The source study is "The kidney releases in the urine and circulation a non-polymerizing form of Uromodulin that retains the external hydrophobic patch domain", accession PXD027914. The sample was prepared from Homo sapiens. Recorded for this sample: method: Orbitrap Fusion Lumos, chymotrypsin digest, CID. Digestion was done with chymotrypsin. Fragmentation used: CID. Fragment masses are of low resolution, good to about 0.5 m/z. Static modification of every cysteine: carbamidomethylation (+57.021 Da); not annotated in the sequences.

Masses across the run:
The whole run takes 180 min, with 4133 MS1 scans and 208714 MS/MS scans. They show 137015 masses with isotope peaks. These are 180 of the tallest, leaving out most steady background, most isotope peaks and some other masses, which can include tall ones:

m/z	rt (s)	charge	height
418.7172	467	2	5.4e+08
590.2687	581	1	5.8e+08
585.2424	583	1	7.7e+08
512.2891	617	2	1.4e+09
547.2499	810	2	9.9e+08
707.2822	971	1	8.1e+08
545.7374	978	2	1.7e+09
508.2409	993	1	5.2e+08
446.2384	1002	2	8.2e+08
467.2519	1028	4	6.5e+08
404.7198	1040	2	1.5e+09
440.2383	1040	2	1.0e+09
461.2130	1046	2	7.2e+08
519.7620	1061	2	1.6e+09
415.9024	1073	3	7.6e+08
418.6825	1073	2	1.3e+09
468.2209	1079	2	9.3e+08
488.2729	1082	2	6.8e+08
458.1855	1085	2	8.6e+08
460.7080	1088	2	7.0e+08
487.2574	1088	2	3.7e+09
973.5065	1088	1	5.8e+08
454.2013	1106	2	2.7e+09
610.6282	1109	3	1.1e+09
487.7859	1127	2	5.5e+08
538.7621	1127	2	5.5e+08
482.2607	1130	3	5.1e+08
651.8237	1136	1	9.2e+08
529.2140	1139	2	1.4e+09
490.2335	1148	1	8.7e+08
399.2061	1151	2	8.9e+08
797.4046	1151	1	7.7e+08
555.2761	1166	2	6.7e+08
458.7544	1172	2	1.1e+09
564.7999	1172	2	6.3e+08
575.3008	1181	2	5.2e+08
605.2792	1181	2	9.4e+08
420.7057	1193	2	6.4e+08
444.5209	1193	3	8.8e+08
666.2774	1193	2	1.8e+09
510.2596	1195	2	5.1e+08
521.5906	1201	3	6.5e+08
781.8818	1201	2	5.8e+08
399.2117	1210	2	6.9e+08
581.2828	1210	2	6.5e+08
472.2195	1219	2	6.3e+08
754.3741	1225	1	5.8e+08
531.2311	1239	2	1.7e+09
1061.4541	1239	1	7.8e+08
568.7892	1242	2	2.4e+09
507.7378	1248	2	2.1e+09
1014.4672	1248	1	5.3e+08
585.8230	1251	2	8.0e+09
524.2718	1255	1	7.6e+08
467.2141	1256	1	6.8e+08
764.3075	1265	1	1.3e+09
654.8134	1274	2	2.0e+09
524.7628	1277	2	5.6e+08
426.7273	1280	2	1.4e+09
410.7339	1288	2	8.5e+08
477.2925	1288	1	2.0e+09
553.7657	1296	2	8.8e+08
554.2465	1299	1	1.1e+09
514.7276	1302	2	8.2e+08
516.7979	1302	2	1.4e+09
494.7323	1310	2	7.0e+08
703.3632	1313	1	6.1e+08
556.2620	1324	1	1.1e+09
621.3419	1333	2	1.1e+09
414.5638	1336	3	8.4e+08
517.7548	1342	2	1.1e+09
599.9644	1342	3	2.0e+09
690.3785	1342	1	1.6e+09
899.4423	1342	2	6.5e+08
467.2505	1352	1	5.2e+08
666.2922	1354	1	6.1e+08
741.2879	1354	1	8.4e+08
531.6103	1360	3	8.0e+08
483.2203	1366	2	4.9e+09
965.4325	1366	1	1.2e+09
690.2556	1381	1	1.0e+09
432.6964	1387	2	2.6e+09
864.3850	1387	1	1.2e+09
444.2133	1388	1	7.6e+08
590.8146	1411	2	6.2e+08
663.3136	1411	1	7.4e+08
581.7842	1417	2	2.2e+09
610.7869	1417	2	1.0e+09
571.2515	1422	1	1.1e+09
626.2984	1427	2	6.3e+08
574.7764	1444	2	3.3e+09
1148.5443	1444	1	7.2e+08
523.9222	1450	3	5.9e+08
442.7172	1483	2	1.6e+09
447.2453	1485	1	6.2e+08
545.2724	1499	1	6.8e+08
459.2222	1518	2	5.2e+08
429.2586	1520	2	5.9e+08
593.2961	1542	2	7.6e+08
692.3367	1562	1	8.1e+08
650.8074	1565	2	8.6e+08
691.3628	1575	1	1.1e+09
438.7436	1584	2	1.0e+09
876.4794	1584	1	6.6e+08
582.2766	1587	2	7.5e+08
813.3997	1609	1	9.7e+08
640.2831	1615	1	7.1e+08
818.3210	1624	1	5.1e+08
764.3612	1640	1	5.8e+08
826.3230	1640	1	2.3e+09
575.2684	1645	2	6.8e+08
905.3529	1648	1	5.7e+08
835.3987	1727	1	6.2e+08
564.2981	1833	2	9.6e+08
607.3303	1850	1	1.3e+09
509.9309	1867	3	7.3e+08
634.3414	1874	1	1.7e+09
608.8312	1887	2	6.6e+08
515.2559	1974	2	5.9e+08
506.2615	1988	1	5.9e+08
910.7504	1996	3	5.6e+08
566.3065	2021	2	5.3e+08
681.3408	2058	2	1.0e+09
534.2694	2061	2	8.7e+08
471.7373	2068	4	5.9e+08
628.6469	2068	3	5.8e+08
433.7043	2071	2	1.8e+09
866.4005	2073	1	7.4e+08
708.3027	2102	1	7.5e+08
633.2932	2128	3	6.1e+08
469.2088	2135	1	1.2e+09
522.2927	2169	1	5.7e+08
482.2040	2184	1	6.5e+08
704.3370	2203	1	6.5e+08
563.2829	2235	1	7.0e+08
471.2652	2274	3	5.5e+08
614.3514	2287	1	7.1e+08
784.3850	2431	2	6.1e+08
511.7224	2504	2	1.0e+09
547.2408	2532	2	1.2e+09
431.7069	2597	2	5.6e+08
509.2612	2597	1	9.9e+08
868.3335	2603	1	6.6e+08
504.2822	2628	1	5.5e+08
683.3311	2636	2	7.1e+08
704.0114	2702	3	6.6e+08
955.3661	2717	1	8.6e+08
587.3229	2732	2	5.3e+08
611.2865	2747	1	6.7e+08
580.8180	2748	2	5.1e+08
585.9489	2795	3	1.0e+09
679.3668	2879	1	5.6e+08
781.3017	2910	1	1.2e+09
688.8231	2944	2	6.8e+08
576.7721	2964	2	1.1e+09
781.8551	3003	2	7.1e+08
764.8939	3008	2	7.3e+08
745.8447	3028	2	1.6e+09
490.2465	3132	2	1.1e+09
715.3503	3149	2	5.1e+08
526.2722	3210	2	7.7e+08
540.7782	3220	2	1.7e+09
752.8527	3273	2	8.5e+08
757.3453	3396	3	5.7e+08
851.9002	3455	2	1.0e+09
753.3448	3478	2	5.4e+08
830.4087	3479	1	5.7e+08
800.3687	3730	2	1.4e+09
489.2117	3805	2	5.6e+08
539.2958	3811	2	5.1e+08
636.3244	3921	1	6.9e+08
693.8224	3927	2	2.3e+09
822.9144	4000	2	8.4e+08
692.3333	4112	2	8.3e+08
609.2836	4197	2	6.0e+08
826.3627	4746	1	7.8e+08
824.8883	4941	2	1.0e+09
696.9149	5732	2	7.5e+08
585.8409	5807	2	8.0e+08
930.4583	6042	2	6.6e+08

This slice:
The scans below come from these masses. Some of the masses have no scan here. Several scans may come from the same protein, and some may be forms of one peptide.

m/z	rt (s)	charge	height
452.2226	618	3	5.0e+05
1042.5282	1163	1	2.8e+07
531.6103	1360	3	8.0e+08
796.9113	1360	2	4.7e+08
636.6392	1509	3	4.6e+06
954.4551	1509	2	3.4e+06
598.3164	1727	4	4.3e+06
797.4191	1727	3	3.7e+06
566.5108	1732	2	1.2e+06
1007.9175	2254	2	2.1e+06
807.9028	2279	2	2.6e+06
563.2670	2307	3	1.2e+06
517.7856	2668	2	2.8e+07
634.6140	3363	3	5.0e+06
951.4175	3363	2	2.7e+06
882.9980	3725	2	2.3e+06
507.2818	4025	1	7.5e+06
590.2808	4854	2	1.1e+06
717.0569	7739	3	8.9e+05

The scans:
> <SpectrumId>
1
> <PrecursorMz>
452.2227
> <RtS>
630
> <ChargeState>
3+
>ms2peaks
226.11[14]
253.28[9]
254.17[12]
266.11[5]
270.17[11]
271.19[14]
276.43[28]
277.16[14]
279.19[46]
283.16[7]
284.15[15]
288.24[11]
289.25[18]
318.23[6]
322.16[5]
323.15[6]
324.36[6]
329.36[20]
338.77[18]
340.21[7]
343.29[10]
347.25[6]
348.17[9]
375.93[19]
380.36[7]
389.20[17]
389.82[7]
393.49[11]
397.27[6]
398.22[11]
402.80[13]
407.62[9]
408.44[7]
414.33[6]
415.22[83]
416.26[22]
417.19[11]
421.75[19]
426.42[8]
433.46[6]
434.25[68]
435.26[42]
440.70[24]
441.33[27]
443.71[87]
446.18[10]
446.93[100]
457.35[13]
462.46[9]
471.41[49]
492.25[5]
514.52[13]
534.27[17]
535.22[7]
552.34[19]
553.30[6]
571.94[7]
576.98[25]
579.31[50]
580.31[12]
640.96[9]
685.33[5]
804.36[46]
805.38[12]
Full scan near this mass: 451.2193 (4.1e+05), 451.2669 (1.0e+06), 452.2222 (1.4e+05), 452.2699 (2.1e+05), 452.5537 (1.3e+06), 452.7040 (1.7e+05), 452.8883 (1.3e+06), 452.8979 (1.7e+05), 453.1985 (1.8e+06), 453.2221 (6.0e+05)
Ions assigned:
  288.24 b2
  552.34 b4
  389.82 b6++
  433.46 b7++
  270.17 b2-H2O
  534.27 b4-H2O
  389.20 y4 or b3
  535.22 b4-H2O M+1
  553.30 b4 M+1
Likeliest peptide: WTTYPESTVGTL
Estimated probability: 30%
Alternative assignments: DATTIRYSVAEE (15%)
More than one peptide fits the precursor and some of the fragments.
From: Death-associated protein kinase 1 (DAPK1, P53355), if the peptide is right

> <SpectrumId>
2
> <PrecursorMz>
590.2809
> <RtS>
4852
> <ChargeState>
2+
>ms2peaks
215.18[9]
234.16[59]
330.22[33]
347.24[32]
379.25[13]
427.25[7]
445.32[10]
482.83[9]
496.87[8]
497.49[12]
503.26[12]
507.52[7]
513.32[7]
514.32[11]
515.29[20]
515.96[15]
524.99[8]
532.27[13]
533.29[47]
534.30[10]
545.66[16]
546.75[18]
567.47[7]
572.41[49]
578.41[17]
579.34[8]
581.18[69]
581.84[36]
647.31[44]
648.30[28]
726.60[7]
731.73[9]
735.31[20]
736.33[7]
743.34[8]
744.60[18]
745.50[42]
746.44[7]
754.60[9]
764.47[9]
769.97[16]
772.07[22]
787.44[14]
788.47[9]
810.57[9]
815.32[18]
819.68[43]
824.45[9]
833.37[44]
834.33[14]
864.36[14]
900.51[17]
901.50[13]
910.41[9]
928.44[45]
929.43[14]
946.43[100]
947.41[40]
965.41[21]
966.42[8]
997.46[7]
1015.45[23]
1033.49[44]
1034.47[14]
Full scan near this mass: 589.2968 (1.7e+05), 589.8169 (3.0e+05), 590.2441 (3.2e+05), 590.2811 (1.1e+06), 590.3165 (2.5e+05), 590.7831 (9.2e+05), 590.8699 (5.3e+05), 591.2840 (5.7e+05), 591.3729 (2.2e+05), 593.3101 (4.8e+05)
Ions assigned:
  234.16 y2
  347.24 y3
  533.29 y4
  648.30 y5
  735.31 y6
  864.36 y7
  965.41 y8
  215.18 b2
  445.32 b4
  532.27 b5
  647.31 b6
  833.37 b7
  946.43 b8
  1033.49 b9
  515.29 y4-H2O
  427.25 b4-H2O
  514.32 b5-H2O
  815.32 b7-H2O
  928.44 b8-H2O
  1015.45 b9-H2O
  581.18 parent-H2O++
  534.30 y4 M+1
  736.33 y6 M+1
  834.33 b7 M+1
  929.43 b8-H2O M+1
  947.41 b8 M+1
  966.42 y8 M+1
  1034.47 b9 M+1
Likeliest peptide: TITESDWLSQ
Estimated probability: 99%
Alternative assignments: none

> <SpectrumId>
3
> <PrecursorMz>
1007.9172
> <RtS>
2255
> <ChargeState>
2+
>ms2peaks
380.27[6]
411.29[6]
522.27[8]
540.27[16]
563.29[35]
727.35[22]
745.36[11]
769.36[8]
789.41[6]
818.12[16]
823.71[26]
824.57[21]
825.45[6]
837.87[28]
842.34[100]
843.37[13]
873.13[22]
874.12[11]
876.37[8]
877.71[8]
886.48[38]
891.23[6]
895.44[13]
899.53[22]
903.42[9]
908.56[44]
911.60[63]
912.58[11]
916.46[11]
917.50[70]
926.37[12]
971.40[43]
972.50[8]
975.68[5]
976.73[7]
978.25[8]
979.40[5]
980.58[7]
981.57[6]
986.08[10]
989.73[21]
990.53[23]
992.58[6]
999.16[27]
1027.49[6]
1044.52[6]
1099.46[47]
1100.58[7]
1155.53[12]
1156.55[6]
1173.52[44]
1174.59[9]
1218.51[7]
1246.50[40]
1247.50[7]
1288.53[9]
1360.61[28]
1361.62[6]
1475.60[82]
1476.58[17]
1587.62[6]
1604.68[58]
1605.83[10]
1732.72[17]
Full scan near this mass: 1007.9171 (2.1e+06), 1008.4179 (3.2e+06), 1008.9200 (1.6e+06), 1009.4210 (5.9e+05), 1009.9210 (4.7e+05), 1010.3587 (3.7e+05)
Ions assigned:
  411.29 y3
  540.27 y4
  769.36 y6
  916.46 y7
  1044.52 y8
  1173.52 y9
  1288.53 y10
  837.87 y13++
  895.44 y14++
  727.35 b6
  842.34 b7
  971.40 b8
  1099.46 b9
  1246.50 b10
  1360.61 b11
  1475.60 b12
  1604.68 b13
  1732.72 b14
  917.50 b15++
  522.27 y4-H2O
  1027.49 y8-NH3
  1155.53 y9-H2O
  886.48 y14-H2O++
  1587.62 b13-NH3
  1218.51 a10
  999.16 parent-H2O++
  843.37 b7 M+1
  972.50 b8 M+1
  1100.58 b9 M+1
  1174.59 y9 M+1
  1247.50 b10 M+1
  1361.62 b11 M+1
  1476.58 b12 M+1
  1605.83 b13 M+1
Likeliest peptide: (pyro)-QNDRTEDEQFNDEKTY
Estimated probability: 99%
Alternative assignments: none
From: Calcium-binding protein 39 (CAB39, Q9Y376)

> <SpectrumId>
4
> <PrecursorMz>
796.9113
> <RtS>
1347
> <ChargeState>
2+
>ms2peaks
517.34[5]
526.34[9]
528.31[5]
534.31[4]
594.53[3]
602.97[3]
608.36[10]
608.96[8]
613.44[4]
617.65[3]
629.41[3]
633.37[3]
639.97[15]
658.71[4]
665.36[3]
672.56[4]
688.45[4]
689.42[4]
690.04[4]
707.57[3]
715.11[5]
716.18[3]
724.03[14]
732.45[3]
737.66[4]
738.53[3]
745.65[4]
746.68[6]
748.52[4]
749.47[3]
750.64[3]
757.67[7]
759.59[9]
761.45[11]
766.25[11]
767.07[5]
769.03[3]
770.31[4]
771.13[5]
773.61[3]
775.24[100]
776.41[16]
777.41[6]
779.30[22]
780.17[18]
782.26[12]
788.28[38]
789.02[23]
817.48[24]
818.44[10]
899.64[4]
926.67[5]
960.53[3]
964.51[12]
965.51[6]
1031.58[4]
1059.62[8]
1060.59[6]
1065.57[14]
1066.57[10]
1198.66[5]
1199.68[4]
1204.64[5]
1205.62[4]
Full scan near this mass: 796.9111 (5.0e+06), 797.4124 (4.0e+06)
Ions assigned:
  534.31 y5
  633.37 y6
  817.48 y8
  964.51 y9
  1065.57 y10
  689.42 y13++
  528.31 b5
  629.41 b6
  960.53 b9
  1059.62 b10
  608.36 b11++
  759.59 b14++
  517.34 y5-NH3
  1204.64 y11-NH3
  1198.66 b11-NH3
  1031.58 a10
  788.28 parent-H2O++
  818.44 y8 M+1
  965.51 y9 M+1
  1060.59 b10 M+1
  1066.57 y10 M+1
  1199.68 b11-NH3 M+1
  1205.62 y11-NH3 M+1
Likeliest peptide: TNGVRTFPSVRQSSG
Estimated probability: 99%
Alternative assignments: none

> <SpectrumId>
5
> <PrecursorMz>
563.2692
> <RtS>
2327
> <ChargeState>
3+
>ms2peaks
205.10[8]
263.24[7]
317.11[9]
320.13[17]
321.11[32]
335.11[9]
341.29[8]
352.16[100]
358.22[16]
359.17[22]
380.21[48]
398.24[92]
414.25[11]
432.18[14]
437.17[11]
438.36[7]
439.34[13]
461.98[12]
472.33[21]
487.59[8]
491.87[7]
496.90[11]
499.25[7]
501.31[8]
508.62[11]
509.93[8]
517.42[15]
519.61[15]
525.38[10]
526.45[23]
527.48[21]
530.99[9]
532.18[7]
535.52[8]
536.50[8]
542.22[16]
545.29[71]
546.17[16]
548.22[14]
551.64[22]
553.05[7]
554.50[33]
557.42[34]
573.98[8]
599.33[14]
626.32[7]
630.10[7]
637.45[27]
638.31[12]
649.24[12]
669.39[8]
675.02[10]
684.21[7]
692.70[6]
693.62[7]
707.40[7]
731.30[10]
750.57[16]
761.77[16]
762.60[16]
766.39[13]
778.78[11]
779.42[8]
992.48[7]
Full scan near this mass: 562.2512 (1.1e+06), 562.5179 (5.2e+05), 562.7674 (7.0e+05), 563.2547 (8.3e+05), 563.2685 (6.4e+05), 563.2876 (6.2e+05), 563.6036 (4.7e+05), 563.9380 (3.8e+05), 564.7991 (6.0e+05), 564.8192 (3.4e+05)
Ions assigned:
  437.17 y3
  637.45 y5
  766.39 y6
  992.48 y8
  496.90 y8++
  545.29 y9++
  573.98 y10++
  414.25 b4
  542.22 b5
  599.33 b6
  461.98 b9++
  526.45 b10++
  626.32 b12++
  684.21 b13++
  761.77 b14++
  548.22 y4-H2O
  525.38 b5-NH3
  517.42 b10-H2O++
  675.02 b13-H2O++
  557.42 parent-H2O+++
  638.31 y5 M+1
Likeliest peptide: KLGDQGPPEEAEDRF
Estimated probability: 99%
Alternative assignments: none
From: Podocalyxin (PODXL, O00592)

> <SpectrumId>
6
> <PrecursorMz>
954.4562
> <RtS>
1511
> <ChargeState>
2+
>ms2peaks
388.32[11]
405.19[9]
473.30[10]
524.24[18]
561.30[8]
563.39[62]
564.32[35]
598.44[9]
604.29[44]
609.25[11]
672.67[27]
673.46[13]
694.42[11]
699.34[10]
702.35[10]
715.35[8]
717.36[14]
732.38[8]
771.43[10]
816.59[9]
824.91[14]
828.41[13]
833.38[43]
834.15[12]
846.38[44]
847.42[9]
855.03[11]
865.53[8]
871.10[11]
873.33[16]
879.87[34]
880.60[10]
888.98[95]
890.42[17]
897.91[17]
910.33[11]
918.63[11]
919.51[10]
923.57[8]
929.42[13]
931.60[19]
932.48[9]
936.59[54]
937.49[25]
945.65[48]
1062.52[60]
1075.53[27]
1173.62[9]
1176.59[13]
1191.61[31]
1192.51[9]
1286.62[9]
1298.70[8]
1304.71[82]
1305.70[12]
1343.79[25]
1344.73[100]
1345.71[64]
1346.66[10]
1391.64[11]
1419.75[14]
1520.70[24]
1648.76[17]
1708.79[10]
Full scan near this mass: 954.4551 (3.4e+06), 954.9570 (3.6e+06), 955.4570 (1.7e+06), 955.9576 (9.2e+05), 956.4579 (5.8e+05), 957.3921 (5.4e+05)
Ions assigned:
  388.32 y3
  732.38 y6
  833.38 y7
  1062.52 y9
  1191.61 y10
  1304.71 y11
  1419.75 y12
  1708.79 y14
  855.03 y14++
  717.36 b6
  846.38 b7
  1075.53 b9
  1176.59 b10
  1391.64 b12
  1520.70 b13
  1648.76 b14
  824.91 b14++
  888.98 b15++
  715.35 y6-NH3
  1173.62 y10-H2O
  699.34 b6-H2O
  828.41 b7-H2O
  929.42 b8-H2O
  1286.62 b11-H2O
  604.29 b5 or y5
  945.65 parent-H2O++
  847.42 b7 M+1
  1192.51 y10 M+1
  1305.70 y11 M+1
Likeliest peptide: AKCEDLETQTQSEKQL
Estimated probability: 99%
Alternative assignments: none
From: Podocalyxin (PODXL, O00592)

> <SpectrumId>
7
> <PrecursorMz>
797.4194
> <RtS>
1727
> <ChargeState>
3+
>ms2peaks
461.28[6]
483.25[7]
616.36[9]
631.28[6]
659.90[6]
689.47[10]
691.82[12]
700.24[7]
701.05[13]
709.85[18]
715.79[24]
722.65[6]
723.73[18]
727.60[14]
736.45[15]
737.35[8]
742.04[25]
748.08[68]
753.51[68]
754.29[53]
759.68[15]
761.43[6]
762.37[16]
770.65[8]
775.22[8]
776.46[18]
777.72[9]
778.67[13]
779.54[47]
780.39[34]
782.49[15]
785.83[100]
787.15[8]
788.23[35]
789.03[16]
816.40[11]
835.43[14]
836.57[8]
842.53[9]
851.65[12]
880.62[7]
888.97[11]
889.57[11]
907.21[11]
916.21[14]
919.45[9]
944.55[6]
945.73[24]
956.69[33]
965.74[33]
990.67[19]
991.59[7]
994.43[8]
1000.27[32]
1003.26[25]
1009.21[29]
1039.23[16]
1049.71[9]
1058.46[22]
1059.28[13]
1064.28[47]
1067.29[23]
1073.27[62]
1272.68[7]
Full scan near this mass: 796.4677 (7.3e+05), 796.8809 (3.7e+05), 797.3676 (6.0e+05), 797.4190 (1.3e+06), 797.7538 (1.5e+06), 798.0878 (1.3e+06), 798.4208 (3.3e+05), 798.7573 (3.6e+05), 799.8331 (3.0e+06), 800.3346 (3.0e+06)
Ions assigned:
  461.28 y4
  689.47 y6
  919.45 y8
  990.67 y9
  659.90 y12++
  788.23 y14++
  888.97 y16++
  945.73 y17++
  1003.26 y18++
  1067.29 y19++
  816.40 b7
  944.55 b8
  1272.68 b11
  701.05 b12++
  736.45 b13++
  787.15 b14++
  851.65 b15++
  916.21 b16++
  965.74 b17++
  1009.21 b18++
  1073.27 b19++
  691.82 b12-H2O++
  727.60 b13-H2O++
  842.53 b15-H2O++
  956.69 b17-H2O++
  1000.27 b18-H2O++
  1064.28 b19-H2O++
  991.59 y9 M+1
Likeliest peptide: EKQDISDKKAEKATEEVSKNL
Estimated probability: 99%
Alternative assignments: none
From: Calcium-binding protein 39 (CAB39, Q9Y376)

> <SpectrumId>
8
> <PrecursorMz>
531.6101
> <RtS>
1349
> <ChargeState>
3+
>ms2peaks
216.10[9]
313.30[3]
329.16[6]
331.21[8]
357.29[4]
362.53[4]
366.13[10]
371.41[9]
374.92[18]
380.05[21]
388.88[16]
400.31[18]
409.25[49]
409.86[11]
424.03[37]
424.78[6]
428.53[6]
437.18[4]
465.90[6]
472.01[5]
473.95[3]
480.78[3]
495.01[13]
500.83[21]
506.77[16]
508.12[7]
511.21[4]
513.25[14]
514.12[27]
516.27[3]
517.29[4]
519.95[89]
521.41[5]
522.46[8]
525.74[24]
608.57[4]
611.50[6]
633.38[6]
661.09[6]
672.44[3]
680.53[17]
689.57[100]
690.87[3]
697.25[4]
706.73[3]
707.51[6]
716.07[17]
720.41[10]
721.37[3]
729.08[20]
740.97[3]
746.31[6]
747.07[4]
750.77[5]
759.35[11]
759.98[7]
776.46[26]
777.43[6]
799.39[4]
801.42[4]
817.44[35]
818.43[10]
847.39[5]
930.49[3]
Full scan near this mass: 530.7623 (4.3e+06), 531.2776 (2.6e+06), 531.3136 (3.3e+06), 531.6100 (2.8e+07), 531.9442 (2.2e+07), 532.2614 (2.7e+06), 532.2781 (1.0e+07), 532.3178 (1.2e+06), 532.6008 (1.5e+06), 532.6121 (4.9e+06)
Same neutral mass as scan 4, in a different charge state and at about the same time. Recurring here: scan 4's b11++, y6, y8 and y13++.
Ions assigned:
  633.38 y6
  720.41 y7
  817.44 y8
  409.25 y8++
  661.09 y12++
  689.57 y13++
  216.10 b2
  776.46 b7
  388.88 b7++
  480.78 b9++
  608.57 b11++
  672.44 b12++
  716.07 b13++
  506.77 b14+++
  516.27 y5-H2O
  517.29 y5-NH3
  680.53 y13-H2O++
  525.74 parent-H2O+++
  721.37 y7 M+1
  777.43 b7 M+1
  818.43 y8 M+1
Likeliest peptide: TNGVRTFPSVRQSSG
Estimated probability: 99%
Alternative assignments: none

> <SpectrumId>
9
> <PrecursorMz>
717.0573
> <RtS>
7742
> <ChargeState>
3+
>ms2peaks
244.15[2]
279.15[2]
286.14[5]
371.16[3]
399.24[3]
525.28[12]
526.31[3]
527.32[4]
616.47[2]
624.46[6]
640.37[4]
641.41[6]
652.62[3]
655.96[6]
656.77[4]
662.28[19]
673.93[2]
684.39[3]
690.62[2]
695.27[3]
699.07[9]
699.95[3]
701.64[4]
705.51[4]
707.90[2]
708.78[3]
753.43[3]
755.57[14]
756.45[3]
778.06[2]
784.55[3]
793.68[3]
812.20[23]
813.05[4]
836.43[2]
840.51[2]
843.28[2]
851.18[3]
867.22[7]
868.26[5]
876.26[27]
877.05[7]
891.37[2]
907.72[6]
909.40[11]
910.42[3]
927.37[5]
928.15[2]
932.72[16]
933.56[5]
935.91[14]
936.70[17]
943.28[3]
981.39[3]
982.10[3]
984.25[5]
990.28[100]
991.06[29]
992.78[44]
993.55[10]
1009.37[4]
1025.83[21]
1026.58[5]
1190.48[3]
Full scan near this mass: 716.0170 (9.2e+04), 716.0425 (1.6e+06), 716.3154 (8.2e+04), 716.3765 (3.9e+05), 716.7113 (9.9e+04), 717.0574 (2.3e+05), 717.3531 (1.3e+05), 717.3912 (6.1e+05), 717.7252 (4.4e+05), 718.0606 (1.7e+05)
Ions assigned:
  279.15 y2
  641.41 y11++
  699.07 y12++
  755.57 y13++
  812.20 y14++
  876.26 y15++
  932.72 y16++
  990.28 y17++
  1025.83 y18++
  286.14 b3
  399.24 b4
  527.32 b5
  640.37 b6
  753.43 b7
  525.28 b14+++
  836.43 b15++
  935.91 b17++
  992.78 b18++
  662.28 b18+++
Likeliest peptide: VADLQLIDFEGKKDVAQIF
Estimated probability: 99%
Alternative assignments: none
From: Calcium-binding protein 39 (CAB39, Q9Y376)

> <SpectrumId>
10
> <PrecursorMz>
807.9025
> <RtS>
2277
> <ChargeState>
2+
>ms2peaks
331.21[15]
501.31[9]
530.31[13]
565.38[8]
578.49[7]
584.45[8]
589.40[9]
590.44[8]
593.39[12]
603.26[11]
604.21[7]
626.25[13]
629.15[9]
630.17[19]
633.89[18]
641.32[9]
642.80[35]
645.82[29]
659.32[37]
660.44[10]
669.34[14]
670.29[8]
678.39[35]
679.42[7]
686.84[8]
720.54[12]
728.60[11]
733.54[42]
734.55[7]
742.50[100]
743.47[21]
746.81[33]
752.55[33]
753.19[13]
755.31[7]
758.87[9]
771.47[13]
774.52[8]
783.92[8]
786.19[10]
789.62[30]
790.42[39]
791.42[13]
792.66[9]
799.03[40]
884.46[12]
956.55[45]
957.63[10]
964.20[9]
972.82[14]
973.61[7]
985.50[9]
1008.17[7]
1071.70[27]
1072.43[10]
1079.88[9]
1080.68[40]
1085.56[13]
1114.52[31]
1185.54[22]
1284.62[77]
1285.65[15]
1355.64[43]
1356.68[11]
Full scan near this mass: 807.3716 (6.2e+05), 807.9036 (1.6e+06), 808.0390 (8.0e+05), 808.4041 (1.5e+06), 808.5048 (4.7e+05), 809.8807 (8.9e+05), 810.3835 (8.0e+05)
Ions assigned:
  331.21 y3
  501.31 y5
  956.55 y9
  1085.56 y10
  530.31 b5
  659.32 b6
  884.46 b8
  985.50 b9
  1114.52 b10
  1185.54 b11
  593.39 b11++
  1284.62 b12
  642.80 b12++
  1355.64 b13
  678.39 b13++
  742.50 b14++
  641.32 b6-H2O
  799.03 parent-H2O++
  660.44 b6 M+1
  957.63 y9 M+1
  1285.65 b12 M+1
  1356.68 b13 M+1
Likeliest peptide: GTNEKEPQTEAVAQL
Estimated probability: 99%
Alternative assignments: none
From: Calcium-binding protein 39 (CAB39, Q9Y376)

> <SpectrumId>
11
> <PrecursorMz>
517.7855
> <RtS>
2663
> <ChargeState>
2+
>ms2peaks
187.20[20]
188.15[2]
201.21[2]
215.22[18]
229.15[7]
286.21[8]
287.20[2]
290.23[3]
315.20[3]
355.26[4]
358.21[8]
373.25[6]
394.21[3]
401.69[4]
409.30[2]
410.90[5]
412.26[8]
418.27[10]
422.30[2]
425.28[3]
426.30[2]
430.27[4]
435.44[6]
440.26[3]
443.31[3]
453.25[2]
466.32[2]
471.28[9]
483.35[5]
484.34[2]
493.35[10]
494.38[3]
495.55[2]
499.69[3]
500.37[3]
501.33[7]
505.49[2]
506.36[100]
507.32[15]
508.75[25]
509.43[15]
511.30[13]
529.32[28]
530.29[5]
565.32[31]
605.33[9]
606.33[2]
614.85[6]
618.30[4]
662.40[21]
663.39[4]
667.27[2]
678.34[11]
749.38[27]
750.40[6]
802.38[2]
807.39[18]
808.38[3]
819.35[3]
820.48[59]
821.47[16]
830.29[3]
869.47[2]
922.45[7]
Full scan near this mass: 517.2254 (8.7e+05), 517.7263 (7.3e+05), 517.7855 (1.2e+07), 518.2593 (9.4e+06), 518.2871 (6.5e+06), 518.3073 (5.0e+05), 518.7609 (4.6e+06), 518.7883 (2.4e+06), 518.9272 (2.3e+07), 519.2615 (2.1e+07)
Ions assigned:
  409.30 y3
  506.36 y4
  605.33 y5
  662.40 y6
  749.38 y7
  820.48 y8
  410.90 y8++
  215.22 b2
  286.21 b3
  373.25 b4
  430.27 b5
  529.32 b6
  869.47 b9
  802.38 y8-H2O
  355.26 b4-H2O
  412.26 b5-H2O
  511.30 b6-H2O
  187.20 a2
  501.33 a6
  508.75 parent-H2O++
  507.32 y4 M+1
  530.29 b6 M+1
  606.33 y5 M+1
  663.39 y6 M+1
  750.40 y7 M+1
  821.47 y8 M+1
Likeliest peptide: TLASGVPSRF
Estimated probability: 99%
Alternative assignments: none

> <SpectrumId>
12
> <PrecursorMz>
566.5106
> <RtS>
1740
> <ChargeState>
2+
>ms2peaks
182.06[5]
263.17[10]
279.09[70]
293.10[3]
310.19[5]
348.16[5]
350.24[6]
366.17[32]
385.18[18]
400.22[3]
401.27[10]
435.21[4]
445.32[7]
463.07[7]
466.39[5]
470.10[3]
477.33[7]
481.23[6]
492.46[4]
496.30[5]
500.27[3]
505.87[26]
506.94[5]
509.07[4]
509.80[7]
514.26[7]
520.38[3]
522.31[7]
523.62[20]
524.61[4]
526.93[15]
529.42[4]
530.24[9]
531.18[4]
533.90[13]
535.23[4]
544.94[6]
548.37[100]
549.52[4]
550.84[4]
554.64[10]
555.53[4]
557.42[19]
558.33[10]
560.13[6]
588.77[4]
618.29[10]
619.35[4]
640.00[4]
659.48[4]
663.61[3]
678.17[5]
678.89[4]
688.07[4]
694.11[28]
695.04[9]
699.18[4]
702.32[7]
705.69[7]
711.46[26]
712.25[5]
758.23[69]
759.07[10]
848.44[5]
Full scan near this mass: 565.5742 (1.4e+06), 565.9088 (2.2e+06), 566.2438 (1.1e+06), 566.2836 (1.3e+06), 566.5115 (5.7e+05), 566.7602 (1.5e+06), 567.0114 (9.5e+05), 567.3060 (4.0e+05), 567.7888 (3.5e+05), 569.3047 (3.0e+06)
Ions assigned: none
Likeliest peptide: unknown

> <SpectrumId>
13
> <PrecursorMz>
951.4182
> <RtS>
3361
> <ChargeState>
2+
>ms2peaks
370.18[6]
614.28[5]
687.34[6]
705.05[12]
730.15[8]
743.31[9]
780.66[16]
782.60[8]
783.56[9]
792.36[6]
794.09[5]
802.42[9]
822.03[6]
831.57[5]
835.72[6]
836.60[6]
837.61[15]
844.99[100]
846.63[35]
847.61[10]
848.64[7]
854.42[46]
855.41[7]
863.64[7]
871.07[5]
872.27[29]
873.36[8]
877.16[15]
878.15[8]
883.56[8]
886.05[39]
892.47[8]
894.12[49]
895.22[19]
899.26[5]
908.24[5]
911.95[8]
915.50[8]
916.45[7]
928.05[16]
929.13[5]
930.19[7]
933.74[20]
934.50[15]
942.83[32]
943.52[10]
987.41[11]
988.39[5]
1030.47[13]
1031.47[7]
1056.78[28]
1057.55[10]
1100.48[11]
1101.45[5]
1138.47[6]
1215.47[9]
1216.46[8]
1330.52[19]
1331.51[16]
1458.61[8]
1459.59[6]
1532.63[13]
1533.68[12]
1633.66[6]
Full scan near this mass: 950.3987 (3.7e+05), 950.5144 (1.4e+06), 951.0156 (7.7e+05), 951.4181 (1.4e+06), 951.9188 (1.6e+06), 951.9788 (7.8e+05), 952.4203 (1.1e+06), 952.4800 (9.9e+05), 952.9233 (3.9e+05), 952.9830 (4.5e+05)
Ions assigned:
  370.18 y3
  614.28 y5
  743.31 y6
  872.27 y7
  987.41 y8
  1100.48 y9
  1215.47 y10
  1330.52 y11
  1458.61 y12
  730.15 y12++
  780.66 y13++
  894.12 y15++
  687.34 b6
  802.42 b7
  915.50 b8
  1030.47 b9
  1532.63 b13
  1633.66 b14
  886.05 b15++
  854.42 y7-H2O
  942.83 parent-H2O++
  855.41 y7-H2O M+1
  873.36 y7 M+1
  988.39 y8 M+1
  1031.47 b9 M+1
  1101.45 y9 M+1
  1216.46 y10 M+1
  1331.51 y11 M+1
  1459.59 y12 M+1
  1533.68 b13 M+1
Likeliest peptide: DNLTKDDLDEEEDTHL
Estimated probability: 99%
Alternative assignments: none
From: Podocalyxin (PODXL, O00592)

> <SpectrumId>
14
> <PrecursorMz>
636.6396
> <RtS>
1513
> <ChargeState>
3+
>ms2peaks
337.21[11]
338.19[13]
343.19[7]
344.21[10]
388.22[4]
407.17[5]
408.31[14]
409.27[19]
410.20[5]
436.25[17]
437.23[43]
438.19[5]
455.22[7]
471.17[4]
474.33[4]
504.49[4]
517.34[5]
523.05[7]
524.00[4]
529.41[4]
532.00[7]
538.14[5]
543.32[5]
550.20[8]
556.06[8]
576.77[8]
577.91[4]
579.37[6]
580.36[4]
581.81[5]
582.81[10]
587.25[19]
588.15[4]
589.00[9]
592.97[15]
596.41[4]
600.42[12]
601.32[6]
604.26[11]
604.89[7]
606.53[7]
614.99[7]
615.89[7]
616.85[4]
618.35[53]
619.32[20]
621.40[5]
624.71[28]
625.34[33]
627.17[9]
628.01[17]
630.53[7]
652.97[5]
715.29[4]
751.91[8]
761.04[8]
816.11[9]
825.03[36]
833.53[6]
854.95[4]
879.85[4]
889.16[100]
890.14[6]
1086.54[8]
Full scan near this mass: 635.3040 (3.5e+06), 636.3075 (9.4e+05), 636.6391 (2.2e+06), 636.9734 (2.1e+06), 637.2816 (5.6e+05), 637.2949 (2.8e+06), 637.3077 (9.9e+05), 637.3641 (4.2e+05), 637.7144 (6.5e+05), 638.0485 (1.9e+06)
The same neutral mass as scan 6, in a different charge state and at about the same time. Recurring here: that scan's b14++, b15++, y3, y7 and y14++.
Ions assigned:
  388.22 y3
  517.34 y4
  833.53 y7
  532.00 y9++
  596.41 y10++
  854.95 y14++
  474.33 b8++
  589.00 b10++
  761.04 b13++
  825.03 b14++
  889.16 b15++
  592.97 b15+++
  343.19 b3-NH3
  471.17 b4-H2O
  751.91 b13-H2O++
  816.11 b14-H2O++
  604.26 y5 or b5
Likeliest peptide: AKCEDLETQTQSEKQL
Estimated probability: 99%
Alternative assignments: none
From: Podocalyxin (PODXL, O00592)

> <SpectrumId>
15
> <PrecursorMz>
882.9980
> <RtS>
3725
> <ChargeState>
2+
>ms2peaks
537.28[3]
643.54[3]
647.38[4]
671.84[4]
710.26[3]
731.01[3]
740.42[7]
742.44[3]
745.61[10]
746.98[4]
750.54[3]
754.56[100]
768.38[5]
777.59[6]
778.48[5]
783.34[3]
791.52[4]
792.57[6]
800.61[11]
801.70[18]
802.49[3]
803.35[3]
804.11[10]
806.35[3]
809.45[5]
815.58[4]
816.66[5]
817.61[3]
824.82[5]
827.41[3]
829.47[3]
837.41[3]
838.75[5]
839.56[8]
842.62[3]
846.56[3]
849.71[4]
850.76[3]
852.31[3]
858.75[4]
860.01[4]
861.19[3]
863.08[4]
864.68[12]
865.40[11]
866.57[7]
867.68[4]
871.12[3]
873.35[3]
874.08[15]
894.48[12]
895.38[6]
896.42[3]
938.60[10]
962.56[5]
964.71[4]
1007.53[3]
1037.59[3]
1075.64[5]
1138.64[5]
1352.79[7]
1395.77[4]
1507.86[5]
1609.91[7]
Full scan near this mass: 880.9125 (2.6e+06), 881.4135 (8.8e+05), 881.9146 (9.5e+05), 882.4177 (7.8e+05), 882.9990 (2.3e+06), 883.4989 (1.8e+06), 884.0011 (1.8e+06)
Ions assigned:
  740.42 y6
  839.56 y7
  938.60 y8
  1037.59 y9
  1138.64 y10
  1507.86 y14
  754.56 y14++
  804.11 y15++
  827.41 b9
  1395.77 b14
  1609.91 b16
  745.61 y14-H2O++
  710.26 b8-H2O
  809.45 b9-H2O
  1007.53 b11-H2O
  874.08 parent-H2O++
Likeliest peptide: ASVPGSQTVVVKEITIH
Estimated probability: 99%
Alternative assignments: none
From: Podocalyxin (PODXL, O00592)

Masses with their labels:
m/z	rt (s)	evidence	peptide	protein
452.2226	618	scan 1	WTTYPESTVGTL (only a guess)	DAPK1, if the peptide is right
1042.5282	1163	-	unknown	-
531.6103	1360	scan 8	TNGVRTFPSVRQSSG	-
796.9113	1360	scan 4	TNGVRTFPSVRQSSG	-
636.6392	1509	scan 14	AKCEDLETQTQSEKQL	PODXL
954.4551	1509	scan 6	AKCEDLETQTQSEKQL	PODXL
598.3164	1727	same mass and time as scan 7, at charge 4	EKQDISDKKAEKATEEVSKNL	CAB39
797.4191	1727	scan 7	EKQDISDKKAEKATEEVSKNL	CAB39
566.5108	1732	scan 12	unknown	-
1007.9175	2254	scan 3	(pyro)-QNDRTEDEQFNDEKTY	CAB39
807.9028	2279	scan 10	GTNEKEPQTEAVAQL	CAB39
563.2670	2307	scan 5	KLGDQGPPEEAEDRF	PODXL
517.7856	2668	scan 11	TLASGVPSRF	-
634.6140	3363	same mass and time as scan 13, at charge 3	DNLTKDDLDEEEDTHL	PODXL
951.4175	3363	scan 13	DNLTKDDLDEEEDTHL	PODXL
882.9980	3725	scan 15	ASVPGSQTVVVKEITIH	PODXL
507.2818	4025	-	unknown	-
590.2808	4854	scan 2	TITESDWLSQ	-
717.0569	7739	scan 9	VADLQLIDFEGKKDVAQIF	CAB39

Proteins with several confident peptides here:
- Scans 3, 7, 9 and 10: 4 peptides of Calcium-binding protein 39 (CAB39, Q9Y376). These scans cover residues 27-47, 56-70, 84-102 and 310-325 of its 341 residues.
- Scans 5, 6, 13, 14 and 15: 4 peptides of Podocalyxin (PODXL, O00592). These scans cover residues 342-357, 400-416, 444-458 and 543-558 of its 558 residues.